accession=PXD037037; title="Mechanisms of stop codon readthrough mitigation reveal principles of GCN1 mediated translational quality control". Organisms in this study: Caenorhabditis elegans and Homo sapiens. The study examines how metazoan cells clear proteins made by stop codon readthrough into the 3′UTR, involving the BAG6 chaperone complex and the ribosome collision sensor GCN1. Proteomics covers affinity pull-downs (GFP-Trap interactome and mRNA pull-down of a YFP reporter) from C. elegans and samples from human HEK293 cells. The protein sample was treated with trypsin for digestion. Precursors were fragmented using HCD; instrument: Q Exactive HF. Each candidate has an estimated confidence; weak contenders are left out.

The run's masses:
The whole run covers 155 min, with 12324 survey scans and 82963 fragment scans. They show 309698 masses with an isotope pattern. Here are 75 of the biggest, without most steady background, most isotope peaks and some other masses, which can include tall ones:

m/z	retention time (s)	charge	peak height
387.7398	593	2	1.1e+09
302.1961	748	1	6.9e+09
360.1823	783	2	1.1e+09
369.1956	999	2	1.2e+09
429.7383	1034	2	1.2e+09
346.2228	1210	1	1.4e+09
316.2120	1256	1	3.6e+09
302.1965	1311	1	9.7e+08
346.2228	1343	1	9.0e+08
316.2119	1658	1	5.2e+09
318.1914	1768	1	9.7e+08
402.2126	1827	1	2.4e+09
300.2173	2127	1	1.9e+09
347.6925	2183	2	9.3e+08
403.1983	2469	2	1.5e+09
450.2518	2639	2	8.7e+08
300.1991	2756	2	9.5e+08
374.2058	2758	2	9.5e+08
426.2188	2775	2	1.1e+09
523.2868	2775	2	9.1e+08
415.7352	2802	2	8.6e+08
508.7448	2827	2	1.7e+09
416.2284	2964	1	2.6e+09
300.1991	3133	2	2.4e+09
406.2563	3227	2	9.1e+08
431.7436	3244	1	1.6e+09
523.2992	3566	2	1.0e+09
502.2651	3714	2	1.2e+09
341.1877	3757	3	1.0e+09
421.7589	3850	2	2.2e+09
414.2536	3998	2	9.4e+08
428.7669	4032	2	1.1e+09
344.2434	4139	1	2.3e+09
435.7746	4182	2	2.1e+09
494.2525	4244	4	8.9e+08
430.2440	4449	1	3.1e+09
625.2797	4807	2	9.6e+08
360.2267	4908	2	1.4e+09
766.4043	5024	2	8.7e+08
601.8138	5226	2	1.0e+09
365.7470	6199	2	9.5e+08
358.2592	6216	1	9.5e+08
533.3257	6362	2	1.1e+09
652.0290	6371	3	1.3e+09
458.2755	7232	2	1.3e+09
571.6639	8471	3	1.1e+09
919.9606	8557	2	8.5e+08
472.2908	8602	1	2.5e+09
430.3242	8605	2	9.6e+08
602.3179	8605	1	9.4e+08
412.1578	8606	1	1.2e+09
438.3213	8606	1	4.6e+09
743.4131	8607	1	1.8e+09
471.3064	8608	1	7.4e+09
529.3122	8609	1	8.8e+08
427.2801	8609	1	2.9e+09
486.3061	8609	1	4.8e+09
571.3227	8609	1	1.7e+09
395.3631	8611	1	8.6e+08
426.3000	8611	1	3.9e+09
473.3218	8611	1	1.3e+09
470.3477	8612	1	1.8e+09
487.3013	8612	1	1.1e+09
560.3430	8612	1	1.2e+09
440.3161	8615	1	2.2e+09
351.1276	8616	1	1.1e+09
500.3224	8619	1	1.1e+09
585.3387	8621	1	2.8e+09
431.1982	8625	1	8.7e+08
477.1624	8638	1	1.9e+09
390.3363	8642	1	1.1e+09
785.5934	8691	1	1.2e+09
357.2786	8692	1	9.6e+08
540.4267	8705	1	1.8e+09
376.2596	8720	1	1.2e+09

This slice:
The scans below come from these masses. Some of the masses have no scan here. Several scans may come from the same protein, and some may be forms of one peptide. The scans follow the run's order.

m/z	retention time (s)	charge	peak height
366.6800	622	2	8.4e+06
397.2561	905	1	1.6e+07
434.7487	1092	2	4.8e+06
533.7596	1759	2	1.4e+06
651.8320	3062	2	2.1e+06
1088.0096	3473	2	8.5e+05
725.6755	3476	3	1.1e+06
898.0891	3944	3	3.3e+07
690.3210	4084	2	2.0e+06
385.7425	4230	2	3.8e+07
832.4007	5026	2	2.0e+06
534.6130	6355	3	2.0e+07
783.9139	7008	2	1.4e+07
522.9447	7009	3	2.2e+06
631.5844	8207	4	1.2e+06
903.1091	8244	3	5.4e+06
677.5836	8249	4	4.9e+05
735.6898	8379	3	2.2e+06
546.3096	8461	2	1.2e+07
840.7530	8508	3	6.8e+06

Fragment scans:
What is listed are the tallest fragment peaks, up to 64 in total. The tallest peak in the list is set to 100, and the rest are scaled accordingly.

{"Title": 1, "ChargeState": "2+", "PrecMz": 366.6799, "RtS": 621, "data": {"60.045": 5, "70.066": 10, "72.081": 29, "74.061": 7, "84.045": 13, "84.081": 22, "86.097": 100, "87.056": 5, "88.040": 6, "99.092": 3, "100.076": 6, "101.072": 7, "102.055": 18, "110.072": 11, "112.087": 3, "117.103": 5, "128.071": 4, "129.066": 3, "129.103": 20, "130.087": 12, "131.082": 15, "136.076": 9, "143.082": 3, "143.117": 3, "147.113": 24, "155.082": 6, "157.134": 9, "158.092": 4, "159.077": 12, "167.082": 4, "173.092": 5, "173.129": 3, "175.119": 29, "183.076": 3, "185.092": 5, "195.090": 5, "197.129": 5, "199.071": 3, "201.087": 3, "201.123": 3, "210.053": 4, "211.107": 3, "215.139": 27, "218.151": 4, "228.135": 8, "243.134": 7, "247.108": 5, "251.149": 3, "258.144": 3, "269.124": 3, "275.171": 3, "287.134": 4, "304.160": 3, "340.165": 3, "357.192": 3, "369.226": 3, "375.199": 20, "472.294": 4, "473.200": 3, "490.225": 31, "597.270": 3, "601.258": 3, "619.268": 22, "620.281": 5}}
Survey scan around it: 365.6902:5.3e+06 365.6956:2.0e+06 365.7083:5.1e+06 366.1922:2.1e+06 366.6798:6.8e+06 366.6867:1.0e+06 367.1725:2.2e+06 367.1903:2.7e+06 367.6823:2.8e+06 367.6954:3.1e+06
Interpretation: no reliable match

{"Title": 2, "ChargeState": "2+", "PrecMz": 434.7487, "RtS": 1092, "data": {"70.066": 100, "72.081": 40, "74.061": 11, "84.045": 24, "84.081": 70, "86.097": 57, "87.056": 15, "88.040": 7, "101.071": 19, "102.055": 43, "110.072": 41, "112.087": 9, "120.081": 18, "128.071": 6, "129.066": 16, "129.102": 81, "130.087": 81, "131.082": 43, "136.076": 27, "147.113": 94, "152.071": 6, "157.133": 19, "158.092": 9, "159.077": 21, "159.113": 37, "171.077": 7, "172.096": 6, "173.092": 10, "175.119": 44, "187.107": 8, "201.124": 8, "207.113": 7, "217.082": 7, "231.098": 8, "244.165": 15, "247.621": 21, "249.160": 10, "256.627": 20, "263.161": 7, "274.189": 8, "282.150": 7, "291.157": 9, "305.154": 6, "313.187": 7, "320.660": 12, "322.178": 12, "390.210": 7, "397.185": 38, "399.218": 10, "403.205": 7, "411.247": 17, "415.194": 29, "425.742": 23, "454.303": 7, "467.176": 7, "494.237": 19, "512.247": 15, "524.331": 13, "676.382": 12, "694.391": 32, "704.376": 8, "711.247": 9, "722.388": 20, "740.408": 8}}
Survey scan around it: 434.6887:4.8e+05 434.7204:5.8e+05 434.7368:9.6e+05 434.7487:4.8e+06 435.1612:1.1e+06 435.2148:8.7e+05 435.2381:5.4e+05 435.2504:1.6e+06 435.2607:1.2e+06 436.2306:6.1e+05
Interpretation: EERPPLK (prob. 0.85) or something else (prob. 0.15)
Source protein: Dystroglycan 1 (dgn-1, Q22629)
Fragment matches:
ion	m/z
imm(P)	70.066
y1	147.113
y1-H2O	129.102
y1-NH3	130.087
imm(K-NH3)	84.081
imm(L/I)	86.097
a1	102.055
b3-H2O	397.185
a6	694.391
b3	415.194
imm(E-H2O)	84.045
precursor-H2O^2+	425.742
b4-H2O^2+	247.621
b4^2+	256.627
b6	722.388
b4-H2O	494.237
b4	512.247
imm(R-NH3)	112.087
a2	231.098
b6-H2O	704.376
y4	454.303
b5^2+	305.154

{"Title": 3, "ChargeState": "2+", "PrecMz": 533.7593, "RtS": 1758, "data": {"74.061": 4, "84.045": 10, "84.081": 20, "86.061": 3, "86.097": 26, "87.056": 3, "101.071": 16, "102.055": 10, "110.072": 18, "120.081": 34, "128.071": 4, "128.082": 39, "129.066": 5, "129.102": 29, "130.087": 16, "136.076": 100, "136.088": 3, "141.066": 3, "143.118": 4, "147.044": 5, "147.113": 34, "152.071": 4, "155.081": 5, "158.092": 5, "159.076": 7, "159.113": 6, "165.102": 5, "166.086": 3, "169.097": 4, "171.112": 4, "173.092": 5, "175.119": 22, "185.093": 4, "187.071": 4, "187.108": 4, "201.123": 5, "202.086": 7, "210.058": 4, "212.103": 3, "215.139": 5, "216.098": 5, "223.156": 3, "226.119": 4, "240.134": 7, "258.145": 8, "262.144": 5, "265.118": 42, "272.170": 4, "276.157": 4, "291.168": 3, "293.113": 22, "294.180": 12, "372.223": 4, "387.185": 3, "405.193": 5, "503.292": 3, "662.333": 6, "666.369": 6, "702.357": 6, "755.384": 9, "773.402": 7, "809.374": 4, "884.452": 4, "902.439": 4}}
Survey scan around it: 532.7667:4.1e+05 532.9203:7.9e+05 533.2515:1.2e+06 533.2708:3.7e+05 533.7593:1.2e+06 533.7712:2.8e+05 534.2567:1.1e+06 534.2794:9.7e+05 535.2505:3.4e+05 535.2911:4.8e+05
Interpretation: ASVM(ox)SAVEEK (prob. 0.90)
Source protein: Tumor susceptibility gene 101 protein (tsg-101, O76258)
Fragment matches:
ion	m/z
y1	147.113
y1-H2O	129.102
imm(K-NH3)	84.081
y1-NH3	130.087
imm(E)	102.055
imm(E-H2O)	84.045
b3	258.145
b3-H2O	240.134
b2	159.076
y6	662.333
y3	405.193
y2	276.157
y7	809.374
y3-H2O	387.185
b2-H2O	141.066

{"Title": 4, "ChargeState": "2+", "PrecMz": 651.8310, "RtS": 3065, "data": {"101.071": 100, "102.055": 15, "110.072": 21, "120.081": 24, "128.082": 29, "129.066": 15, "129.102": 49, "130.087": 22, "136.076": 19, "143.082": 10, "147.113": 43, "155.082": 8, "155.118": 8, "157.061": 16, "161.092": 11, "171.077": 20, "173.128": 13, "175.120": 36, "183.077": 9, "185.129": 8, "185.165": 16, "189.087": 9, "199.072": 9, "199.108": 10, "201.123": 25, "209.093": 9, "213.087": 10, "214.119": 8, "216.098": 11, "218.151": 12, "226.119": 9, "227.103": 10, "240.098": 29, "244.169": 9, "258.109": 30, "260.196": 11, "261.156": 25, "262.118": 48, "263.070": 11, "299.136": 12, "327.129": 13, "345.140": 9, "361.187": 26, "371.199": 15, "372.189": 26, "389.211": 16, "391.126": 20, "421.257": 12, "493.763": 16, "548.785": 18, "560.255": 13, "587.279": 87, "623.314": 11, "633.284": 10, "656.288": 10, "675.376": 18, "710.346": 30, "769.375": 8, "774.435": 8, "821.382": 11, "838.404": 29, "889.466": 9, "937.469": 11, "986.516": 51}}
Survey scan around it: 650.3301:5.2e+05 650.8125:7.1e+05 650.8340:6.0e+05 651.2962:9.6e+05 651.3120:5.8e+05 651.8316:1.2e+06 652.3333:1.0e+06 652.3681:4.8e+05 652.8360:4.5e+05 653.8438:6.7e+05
Interpretation: TSQPDVSQEIAK (prob. 0.99)
Source protein: Kinetochore protein Nuf2 homolog (him-10, Q21952)
Fragment matches:
ion	m/z
imm(Q)	101.071
y9	986.516
y1-H2O	129.102
y1	147.113
y2-NH3	201.123
y1-NH3	130.087
b2-H2O	171.077
y6	675.376
y10-H2O^2+	548.785
y9^2+	493.763
imm(E)	102.055
internal-SQE-H2O	327.129
y2	218.151
b3-H2O	299.136
a2	161.092
internal-PDVSQE	656.288
internal-SQE	345.140
y8	889.466
b2	189.087
y7	774.435

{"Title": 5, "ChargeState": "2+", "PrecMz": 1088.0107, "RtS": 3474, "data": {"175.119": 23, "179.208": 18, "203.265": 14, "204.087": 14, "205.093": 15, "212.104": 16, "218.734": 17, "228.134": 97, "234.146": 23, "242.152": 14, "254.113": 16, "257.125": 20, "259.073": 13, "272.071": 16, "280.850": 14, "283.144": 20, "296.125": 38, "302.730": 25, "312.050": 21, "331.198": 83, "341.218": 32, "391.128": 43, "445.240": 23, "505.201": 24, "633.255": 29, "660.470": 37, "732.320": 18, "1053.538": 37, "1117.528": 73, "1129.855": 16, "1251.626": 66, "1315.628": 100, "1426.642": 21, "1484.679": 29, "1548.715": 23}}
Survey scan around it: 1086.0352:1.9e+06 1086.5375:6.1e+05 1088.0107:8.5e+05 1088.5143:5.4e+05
Interpretation: VQLEM(ox)DQPTPQQM(ox)ATNPSK (prob. 0.90)
Source protein: Dystroglycan 1 (dgn-1, Q22629)
Fragment matches:
ion	m/z
y12	1315.628
b2	228.134
y3	331.198
y10	1117.528
y12-CH4SO	1251.626
internal-M(ox)DQ	391.128
y10-CH4SO	1053.538
b3	341.218
y4	445.240
y2	234.146
internal-QQ	257.125
b6	732.320
internal-NP	212.104
internal-QL	242.152

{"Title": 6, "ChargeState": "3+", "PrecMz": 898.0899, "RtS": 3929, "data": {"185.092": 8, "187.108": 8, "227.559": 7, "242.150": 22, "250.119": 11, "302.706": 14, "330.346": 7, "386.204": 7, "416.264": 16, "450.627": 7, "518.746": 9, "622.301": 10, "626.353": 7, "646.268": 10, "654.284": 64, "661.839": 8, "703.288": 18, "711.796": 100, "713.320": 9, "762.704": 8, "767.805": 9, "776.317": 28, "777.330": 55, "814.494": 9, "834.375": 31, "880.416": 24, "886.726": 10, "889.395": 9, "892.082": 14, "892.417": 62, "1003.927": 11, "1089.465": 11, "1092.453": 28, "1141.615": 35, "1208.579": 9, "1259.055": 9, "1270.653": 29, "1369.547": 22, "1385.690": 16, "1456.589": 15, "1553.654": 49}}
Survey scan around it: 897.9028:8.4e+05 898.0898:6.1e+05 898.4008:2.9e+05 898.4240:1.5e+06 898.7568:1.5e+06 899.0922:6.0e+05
Interpretation: no peptide assigned

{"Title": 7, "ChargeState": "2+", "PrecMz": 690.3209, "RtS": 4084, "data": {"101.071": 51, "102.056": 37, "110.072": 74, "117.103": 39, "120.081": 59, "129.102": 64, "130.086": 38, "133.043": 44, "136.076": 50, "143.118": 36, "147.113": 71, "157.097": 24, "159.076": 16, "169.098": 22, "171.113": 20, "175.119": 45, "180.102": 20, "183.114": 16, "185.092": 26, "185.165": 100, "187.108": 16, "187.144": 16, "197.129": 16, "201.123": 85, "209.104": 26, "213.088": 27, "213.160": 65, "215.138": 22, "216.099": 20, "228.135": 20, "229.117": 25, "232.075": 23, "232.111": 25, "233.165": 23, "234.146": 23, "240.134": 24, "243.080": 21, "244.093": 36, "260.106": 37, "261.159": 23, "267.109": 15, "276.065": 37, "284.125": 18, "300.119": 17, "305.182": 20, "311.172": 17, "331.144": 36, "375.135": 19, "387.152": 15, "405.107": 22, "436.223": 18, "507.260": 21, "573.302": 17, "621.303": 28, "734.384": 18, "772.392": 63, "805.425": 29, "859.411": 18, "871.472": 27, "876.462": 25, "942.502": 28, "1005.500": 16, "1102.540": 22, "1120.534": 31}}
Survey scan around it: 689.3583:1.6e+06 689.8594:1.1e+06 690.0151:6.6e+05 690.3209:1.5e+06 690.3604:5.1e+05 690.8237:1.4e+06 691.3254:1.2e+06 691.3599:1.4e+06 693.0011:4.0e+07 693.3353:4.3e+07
Interpretation: VC(cam)DEAAINAMASK (prob. 0.99)
Source protein: Dystroglycan 1 (dgn-1, Q22629)
Fragment matches:
ion	m/z
y1	147.113
y1-H2O	129.102
imm(C(cam))	133.043
y1-NH3	130.086
imm(E)	102.056
b2	260.106
y11	1120.534
y8	805.425
y6	621.303
a2	232.111
y9	876.462
y2	234.146
internal-C(cam)DE	405.107
y5	507.260
y3	305.182
b3	375.135
y4	436.223
y7	734.384
y10	1005.500
internal-DEAA	387.152

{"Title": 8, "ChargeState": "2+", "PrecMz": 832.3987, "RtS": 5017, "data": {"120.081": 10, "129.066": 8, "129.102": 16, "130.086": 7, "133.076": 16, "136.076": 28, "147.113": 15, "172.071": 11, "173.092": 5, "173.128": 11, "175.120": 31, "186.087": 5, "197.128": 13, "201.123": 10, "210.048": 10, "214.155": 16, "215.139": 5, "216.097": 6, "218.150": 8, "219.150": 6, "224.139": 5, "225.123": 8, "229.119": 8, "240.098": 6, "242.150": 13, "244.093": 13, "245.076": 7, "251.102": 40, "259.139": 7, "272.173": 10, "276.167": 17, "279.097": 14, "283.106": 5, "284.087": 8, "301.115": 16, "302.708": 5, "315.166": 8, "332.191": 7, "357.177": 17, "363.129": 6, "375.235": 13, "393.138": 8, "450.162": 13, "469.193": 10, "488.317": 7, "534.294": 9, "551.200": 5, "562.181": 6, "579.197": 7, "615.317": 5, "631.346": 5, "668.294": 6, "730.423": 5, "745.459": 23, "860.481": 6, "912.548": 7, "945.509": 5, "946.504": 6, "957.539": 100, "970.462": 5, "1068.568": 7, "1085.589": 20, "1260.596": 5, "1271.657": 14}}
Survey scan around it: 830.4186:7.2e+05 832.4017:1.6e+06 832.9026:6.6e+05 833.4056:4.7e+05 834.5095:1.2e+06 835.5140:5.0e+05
Interpretation: DYNGEQPDGSIIVTR (prob. 0.99)
Source protein: DNA primase large subunit (pri-2, O02334)
Fragment matches:
ion	m/z
y9	957.539
a2	251.102
y1	175.120
imm(Y)	136.076
y7	745.459
y10	1085.589
y2	276.167
internal-NGE	301.115
y12	1271.657
b2	279.097
y3	375.235
b4	450.162
internal-NG	172.071
internal-SI-CO	173.128
internal-SI	201.123
y10-H2O^2+	534.294
b3	393.138
y4	488.317
y2-NH3	259.139
b5	579.197
y10-NH3	1068.568
y8	860.481
b5-NH3	562.181

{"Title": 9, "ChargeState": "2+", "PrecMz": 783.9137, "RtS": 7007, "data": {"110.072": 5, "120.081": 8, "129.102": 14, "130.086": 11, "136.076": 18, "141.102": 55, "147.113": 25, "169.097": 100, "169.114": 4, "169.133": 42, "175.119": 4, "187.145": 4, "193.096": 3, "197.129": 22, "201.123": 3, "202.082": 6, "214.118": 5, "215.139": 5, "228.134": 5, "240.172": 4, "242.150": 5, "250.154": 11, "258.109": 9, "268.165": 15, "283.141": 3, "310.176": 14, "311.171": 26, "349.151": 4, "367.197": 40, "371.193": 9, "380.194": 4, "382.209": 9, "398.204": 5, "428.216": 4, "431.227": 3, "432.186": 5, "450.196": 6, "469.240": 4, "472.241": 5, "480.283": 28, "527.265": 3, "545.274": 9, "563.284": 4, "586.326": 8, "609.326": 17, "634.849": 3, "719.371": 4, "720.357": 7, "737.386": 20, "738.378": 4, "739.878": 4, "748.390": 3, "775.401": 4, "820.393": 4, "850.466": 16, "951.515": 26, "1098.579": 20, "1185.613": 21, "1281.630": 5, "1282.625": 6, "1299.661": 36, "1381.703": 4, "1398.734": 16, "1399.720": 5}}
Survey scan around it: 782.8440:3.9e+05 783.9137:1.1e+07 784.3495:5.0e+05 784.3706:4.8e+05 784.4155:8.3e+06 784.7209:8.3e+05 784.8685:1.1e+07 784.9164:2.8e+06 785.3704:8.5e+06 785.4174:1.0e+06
Interpretation: APVNSFTIQEIGYK (prob. 0.99)
Source protein: Dystroglycan 1 (dgn-1, Q22629)
Fragment matches:
ion	m/z
b2	169.097
a2	141.102
internal-PV-CO	169.133
y3	367.197
y11	1299.661
y4	480.283
internal-PVN	311.171
y8	951.515
y1	147.113
internal-PV	197.129
y10	1185.613
y6	737.386
y9	1098.579
imm(Y)	136.076
y5	609.326
y12	1398.734
y7	850.466
b3	268.165
y1-H2O	129.102
y2	310.176
b3-H2O	250.154
y1-NH3	130.086
b4	382.209
internal-IQE	371.193
internal-PVNSF	545.274
internal-QE	258.109
imm(F)	120.081
y6-NH3	720.357
internal-NS	202.082
y11-NH3	1282.625
internal-NSFT	450.196
internal-TIQE	472.241
internal-VN	214.118
internal-PVNS	398.204
internal-TI	215.139
internal-IQ	242.150
y12-NH3	1381.703
internal-NSF	349.151
y6-H2O	719.371
y13-NH3^2+	739.878
precursor-NH3^2+	775.401
a3	240.172
internal-TI-CO	187.145
internal-QEIG	428.216
b5	469.240
y13^2+	748.390

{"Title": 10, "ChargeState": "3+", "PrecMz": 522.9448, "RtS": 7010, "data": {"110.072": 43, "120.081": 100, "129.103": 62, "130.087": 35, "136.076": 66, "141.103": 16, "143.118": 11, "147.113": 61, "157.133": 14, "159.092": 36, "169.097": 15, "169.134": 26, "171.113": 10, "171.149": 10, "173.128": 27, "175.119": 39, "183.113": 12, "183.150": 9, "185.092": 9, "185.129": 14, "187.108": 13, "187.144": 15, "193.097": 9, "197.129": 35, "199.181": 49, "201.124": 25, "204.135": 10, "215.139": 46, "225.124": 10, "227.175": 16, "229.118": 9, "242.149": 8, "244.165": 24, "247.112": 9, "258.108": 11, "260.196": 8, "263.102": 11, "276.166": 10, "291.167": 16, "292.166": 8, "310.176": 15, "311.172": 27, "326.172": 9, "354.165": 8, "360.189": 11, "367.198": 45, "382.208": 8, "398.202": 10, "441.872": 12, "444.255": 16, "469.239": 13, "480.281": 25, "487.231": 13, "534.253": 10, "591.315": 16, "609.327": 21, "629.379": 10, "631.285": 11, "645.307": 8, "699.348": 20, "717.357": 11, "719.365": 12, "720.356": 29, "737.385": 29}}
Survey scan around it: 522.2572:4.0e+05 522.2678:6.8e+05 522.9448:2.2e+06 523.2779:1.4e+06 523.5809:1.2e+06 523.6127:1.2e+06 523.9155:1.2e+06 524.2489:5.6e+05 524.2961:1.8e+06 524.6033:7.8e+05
The same neutral mass as scan 9, at another charge and at about the same time. The peaks in common include that scan's b4, b5, y1, y2, y3, y4, y5 and y6.
Interpretation: APVNSFTIQEIGYK (prob. 0.99)
Source protein: Dystroglycan 1 (dgn-1, Q22629)
Fragment matches:
ion	m/z
imm(F)	120.081
imm(Y)	136.076
y1-H2O	129.103
y1	147.113
internal-TI	215.139
y3	367.198
y1-NH3	130.087
internal-PV	197.129
y6-NH3	720.356
y6	737.385
internal-PVN	311.172
internal-PV-CO	169.134
y4	480.281
y5	609.327
b7-H2O	699.348
y5-H2O	591.315
a2	141.103
y2	310.176
internal-TI-CO	187.144
b2	169.097
b5	469.239
y6-H2O	719.365
b7	717.357
internal-IG-CO	143.118
internal-QE	258.108
y6-H2O^2+	360.189
internal-PVNS	398.202
internal-IG	171.113
b4	382.208
y2-H2O	292.166
internal-IQ	242.149

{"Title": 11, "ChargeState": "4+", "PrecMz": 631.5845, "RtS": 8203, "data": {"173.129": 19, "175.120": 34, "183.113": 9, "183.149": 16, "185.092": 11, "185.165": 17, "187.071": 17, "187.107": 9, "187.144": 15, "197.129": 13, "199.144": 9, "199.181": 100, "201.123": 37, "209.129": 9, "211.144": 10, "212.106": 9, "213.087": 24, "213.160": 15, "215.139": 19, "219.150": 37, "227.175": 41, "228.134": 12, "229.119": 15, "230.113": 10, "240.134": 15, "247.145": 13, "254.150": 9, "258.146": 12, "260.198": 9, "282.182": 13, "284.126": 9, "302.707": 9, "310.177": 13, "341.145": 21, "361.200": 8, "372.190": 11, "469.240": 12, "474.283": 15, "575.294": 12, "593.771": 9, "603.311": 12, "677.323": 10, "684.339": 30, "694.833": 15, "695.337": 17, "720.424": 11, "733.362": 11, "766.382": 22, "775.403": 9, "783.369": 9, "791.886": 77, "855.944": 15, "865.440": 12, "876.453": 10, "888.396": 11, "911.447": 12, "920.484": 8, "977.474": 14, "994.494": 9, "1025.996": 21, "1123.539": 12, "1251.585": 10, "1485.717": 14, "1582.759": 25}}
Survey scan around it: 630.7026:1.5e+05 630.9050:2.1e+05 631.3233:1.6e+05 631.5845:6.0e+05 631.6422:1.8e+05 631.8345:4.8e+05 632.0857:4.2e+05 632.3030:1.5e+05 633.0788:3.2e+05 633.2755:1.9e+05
Interpretation: LIVFPDQKPPHQEEVYELWR (prob. 0.99)
Source protein: DNA primase large subunit (pri-2, O02334)
Fragment matches:
ion	m/z
a2	199.181
y12^2+	791.886
b2	227.175
internal-EV-CO	201.123
internal-VF-CO	219.150
y1	175.120
y16^3+	684.339
y12	1582.759
internal-PD	213.087
y5	766.382
y16^2+	1025.996
internal-PDQ	341.145
y10^2+ isotope	695.337
internal-IV-CO	185.165
y10^2+	694.833
y13^2+	855.944
internal-EV	229.119
internal-IV	213.160
y3	474.283
y15^2+	977.474
y11	1485.717
internal-VF	247.145
y6	865.440
y14-NH3^2+	911.447
internal-PDQK	469.240
y8	1123.539
y19^4+	603.311
internal-DQK	372.190
internal-PD-CO	185.092
y17^3+	733.362
y9	1251.585
y12-NH3^2+	783.369
y7	994.494
y2	361.200

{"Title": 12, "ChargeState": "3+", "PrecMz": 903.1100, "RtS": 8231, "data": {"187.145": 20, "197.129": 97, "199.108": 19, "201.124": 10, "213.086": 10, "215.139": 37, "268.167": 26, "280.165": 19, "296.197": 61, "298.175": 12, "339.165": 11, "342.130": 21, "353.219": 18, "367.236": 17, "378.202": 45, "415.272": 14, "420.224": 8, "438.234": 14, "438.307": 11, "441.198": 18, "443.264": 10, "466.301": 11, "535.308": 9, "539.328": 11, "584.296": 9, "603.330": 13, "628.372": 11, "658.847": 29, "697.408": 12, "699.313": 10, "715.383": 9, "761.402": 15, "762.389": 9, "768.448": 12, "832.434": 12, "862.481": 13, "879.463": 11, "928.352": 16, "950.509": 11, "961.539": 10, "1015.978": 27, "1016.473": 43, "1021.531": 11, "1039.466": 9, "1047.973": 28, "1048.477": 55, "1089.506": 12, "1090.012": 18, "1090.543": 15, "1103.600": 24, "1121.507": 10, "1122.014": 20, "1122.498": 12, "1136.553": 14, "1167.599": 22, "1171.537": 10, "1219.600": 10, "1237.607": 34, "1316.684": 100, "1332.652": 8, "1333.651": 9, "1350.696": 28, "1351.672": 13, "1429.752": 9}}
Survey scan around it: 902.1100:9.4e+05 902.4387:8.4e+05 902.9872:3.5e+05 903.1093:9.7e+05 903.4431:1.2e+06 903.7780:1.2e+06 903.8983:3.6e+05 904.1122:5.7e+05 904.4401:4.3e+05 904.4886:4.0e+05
Interpretation: GLPVVFPDEVEENDPTHAGTPM(ox)LAR (prob. 0.90)
Source protein: Dystroglycan 1 (dgn-1, Q22629)
Fragment matches:
ion	m/z
y19^2+ isotope	1048.477
y19-CH4SO^2+ isotope	1016.473
y19^2+	1047.973
y19-CH4SO^2+	1015.978
b3	268.167
y11-CH4SO	1103.600
y11	1167.599
y20^2+ isotope	1122.014
y20-CH4SO^2+ isotope	1090.012
b4	367.236
y7	761.402
y5	603.330
y8	832.434
y20-CH4SO^2+	1089.506
b5	466.301
a5	438.307
y5-CH4SO	539.328
y20^2+	1121.507
y19-NH3^2+	1039.466
y11^2+	584.296

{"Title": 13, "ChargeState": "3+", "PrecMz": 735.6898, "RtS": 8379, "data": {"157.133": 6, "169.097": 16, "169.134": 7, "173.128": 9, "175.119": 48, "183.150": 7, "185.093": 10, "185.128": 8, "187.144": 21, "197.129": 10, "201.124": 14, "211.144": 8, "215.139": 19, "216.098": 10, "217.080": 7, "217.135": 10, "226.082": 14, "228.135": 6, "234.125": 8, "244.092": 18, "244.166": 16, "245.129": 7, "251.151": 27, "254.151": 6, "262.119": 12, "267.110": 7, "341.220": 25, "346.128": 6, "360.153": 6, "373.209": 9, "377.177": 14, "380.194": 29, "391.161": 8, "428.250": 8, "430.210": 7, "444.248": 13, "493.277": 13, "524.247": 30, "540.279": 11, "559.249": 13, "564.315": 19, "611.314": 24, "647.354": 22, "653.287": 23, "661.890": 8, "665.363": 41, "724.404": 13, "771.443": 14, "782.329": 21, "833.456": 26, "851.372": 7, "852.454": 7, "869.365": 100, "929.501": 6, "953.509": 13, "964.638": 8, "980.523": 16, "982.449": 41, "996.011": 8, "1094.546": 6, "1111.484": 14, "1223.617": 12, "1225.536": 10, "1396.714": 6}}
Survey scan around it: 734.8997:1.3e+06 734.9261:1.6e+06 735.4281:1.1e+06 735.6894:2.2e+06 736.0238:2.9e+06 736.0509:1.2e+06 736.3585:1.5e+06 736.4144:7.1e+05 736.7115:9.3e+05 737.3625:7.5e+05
Interpretation: LHELATPAFNEISEEFSDR (prob. 0.99)
Source protein: Kinetochore protein Nuf2 homolog (him-10, Q21952)
Fragment matches:
ion	m/z
y7	869.365
y1	175.119
b6	665.363
y8	982.449
y4	524.247
b3	380.194
b2	251.151
b8	833.456
y5	653.287
b6-H2O	647.354
y6	782.329
b5	564.315
internal-NE	244.092
internal-PA	169.097
b9	980.523
y3	377.177
y9	1111.484
internal-IS	201.124
internal-NE-H2O	226.082
internal-PAFNE	559.249
b4	493.277
b11	1223.617
internal-FN	262.119
internal-NE-CO	216.098
y10	1225.536
internal-IS-CO	173.128
internal-FN-CO	234.125
internal-LA	185.128
internal-FNE	391.161
internal-PAFN	430.210
internal-HE	267.110
internal-LA-CO	157.133
y3-NH3	360.153

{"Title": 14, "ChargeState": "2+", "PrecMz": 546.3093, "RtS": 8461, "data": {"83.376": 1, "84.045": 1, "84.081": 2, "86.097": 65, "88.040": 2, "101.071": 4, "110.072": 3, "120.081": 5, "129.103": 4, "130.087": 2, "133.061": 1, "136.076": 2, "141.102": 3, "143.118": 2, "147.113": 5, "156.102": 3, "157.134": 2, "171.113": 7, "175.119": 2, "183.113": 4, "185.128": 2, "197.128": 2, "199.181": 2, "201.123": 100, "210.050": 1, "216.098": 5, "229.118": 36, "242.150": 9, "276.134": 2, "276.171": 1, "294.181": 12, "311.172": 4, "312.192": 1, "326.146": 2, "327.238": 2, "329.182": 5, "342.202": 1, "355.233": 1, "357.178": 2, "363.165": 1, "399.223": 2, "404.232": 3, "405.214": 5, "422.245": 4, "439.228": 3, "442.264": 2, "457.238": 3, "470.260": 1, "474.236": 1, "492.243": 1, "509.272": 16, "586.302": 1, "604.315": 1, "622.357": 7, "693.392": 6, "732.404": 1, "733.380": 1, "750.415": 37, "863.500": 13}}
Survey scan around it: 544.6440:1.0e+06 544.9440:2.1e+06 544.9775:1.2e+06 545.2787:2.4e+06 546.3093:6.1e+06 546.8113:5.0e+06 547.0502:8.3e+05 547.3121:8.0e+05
Interpretation: DIIGALSQFK (prob. 0.99)
Source protein: Tumor susceptibility gene 101 protein (tsg-101, O76258)
Fragment matches:
ion	m/z
a2	201.123
imm(L/I)	86.097
y7	750.415
b2	229.118
y4	509.272
y8	863.500
y2	294.181
internal-IGA	242.150
internal-IG	171.113
y5	622.357
y6	693.392
internal-SQ	216.098
imm(F)	120.081
y3-NH3	405.214
internal-LSQ	329.182
y1	147.113
y1-H2O	129.103
internal-LSQ-H2O	311.172
imm(Q)	101.071
y3-H2O	404.232
y1-NH3	130.087
internal-AL	185.128
imm(K-NH3)	84.081
internal-IG-CO	143.118
internal-AL-CO	157.134
internal-QF	276.134
a1	88.040
a5	442.264
b4	399.223
b5	470.260
y2-H2O	276.171
imm(Q-NH3)	84.045
b3	342.202
internal-SQF	363.165
y7-H2O	732.404
y4-NH3	492.243
internal-IIGA	355.233

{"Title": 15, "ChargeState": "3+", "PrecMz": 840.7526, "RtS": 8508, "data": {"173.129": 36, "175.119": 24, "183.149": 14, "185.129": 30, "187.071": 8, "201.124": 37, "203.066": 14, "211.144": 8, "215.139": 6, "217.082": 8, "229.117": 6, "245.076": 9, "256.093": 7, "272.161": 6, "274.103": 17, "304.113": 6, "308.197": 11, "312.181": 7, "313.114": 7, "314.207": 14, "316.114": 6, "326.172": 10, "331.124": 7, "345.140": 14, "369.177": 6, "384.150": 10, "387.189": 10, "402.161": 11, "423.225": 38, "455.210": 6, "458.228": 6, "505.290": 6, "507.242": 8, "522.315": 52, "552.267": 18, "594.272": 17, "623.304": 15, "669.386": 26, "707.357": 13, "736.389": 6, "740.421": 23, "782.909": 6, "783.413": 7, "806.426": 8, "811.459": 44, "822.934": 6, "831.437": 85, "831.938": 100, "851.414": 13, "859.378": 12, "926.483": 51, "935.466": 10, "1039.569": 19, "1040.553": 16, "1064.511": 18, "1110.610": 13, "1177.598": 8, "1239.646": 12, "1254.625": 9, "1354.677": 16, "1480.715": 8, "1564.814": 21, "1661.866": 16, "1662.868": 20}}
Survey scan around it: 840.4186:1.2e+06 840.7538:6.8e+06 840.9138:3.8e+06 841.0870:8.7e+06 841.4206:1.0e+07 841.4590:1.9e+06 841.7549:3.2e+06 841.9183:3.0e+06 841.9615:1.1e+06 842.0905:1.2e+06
Interpretation: ALSDAGGTDAPPIDEAIDAAFPLHR (prob. 0.99)
Source protein: Tumor susceptibility gene 101 protein (tsg-101, O76258)
Fragment matches:
ion	m/z
y15^2+ isotope	831.938
y15^2+	831.437
y4	522.315
y8	926.483
y7	811.459
internal-PPID	423.225
internal-LS	201.124
internal-LS-CO	173.129
b2	185.129
y5	669.386
y1	175.119
y6	740.421
y14	1564.814
y15 isotope	1662.868
y9	1039.569
internal-PPIDE	552.267
internal-SDA	274.103
y12	1354.677
y15	1661.866
internal-PPIDEA	623.304
internal-PI-CO	183.149
internal-GTDA	345.140
internal-SD	203.066
y10	1110.610
b10	859.378
y11	1239.646
internal-PPI	308.197
internal-PID	326.172
b4	387.189
internal-DE	245.076
internal-TD	217.082
internal-DA	187.071
internal-PI	211.144
y14^2+ isotope	783.413
y2	312.181
internal-SDAG	331.124
internal-SDA-H2O	256.093
internal-ID	229.117
internal-DEA	316.114
b3	272.161
b4-H2O	369.177
y4-NH3	505.290
y14^2+	782.909
b5	458.228

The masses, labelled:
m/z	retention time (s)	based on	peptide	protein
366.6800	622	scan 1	not assigned	-
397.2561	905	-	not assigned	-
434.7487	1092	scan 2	EERPPLK	dgn-1
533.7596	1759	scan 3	ASVM(ox)SAVEEK	tsg-101
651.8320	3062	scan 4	TSQPDVSQEIAK	him-10
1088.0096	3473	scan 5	VQLEM(ox)DQPTPQQM(ox)ATNPSK	dgn-1
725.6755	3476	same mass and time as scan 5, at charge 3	VQLEM(ox)DQPTPQQM(ox)ATNPSK	dgn-1
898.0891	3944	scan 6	not assigned	-
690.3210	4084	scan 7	VC(cam)DEAAINAMASK	dgn-1
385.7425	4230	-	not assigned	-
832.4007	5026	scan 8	DYNGEQPDGSIIVTR	pri-2
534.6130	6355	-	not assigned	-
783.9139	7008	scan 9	APVNSFTIQEIGYK	dgn-1
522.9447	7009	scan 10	APVNSFTIQEIGYK	dgn-1
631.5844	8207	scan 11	LIVFPDQKPPHQEEVYELWR	pri-2
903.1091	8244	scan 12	GLPVVFPDEVEENDPTHAGTPM(ox)LAR	dgn-1
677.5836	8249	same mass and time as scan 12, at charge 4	GLPVVFPDEVEENDPTHAGTPM(ox)LAR	dgn-1
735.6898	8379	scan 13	LHELATPAFNEISEEFSDR	him-10
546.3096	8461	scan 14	DIIGALSQFK	tsg-101
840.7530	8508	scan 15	ALSDAGGTDAPPIDEAIDAAFPLHR	tsg-101

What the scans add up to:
- Scans 2, 5, 7, 9, 10 and 12: 5 peptides of Dystroglycan 1 (dgn-1, Q22629). These scans cover residues 341-359, 373-386, 403-415 and 513-544 of its 584 residues.
- Scans 3, 14 and 15: 3 peptides of Tumor susceptibility gene 101 protein (tsg-101, O76258). These scans cover residues 24-33, 266-275 and 339-363 of its 425 residues.
- Scans 4 and 13: 2 peptides of Kinetochore protein Nuf2 homolog (him-10, Q21952). These scans cover residues 129-147 and 380-391 of its 490 residues.
- Scans 8 and 11: 2 peptides of DNA primase large subunit (pri-2, O02334). These scans cover residues 98-117 and 281-295 of its 503 residues.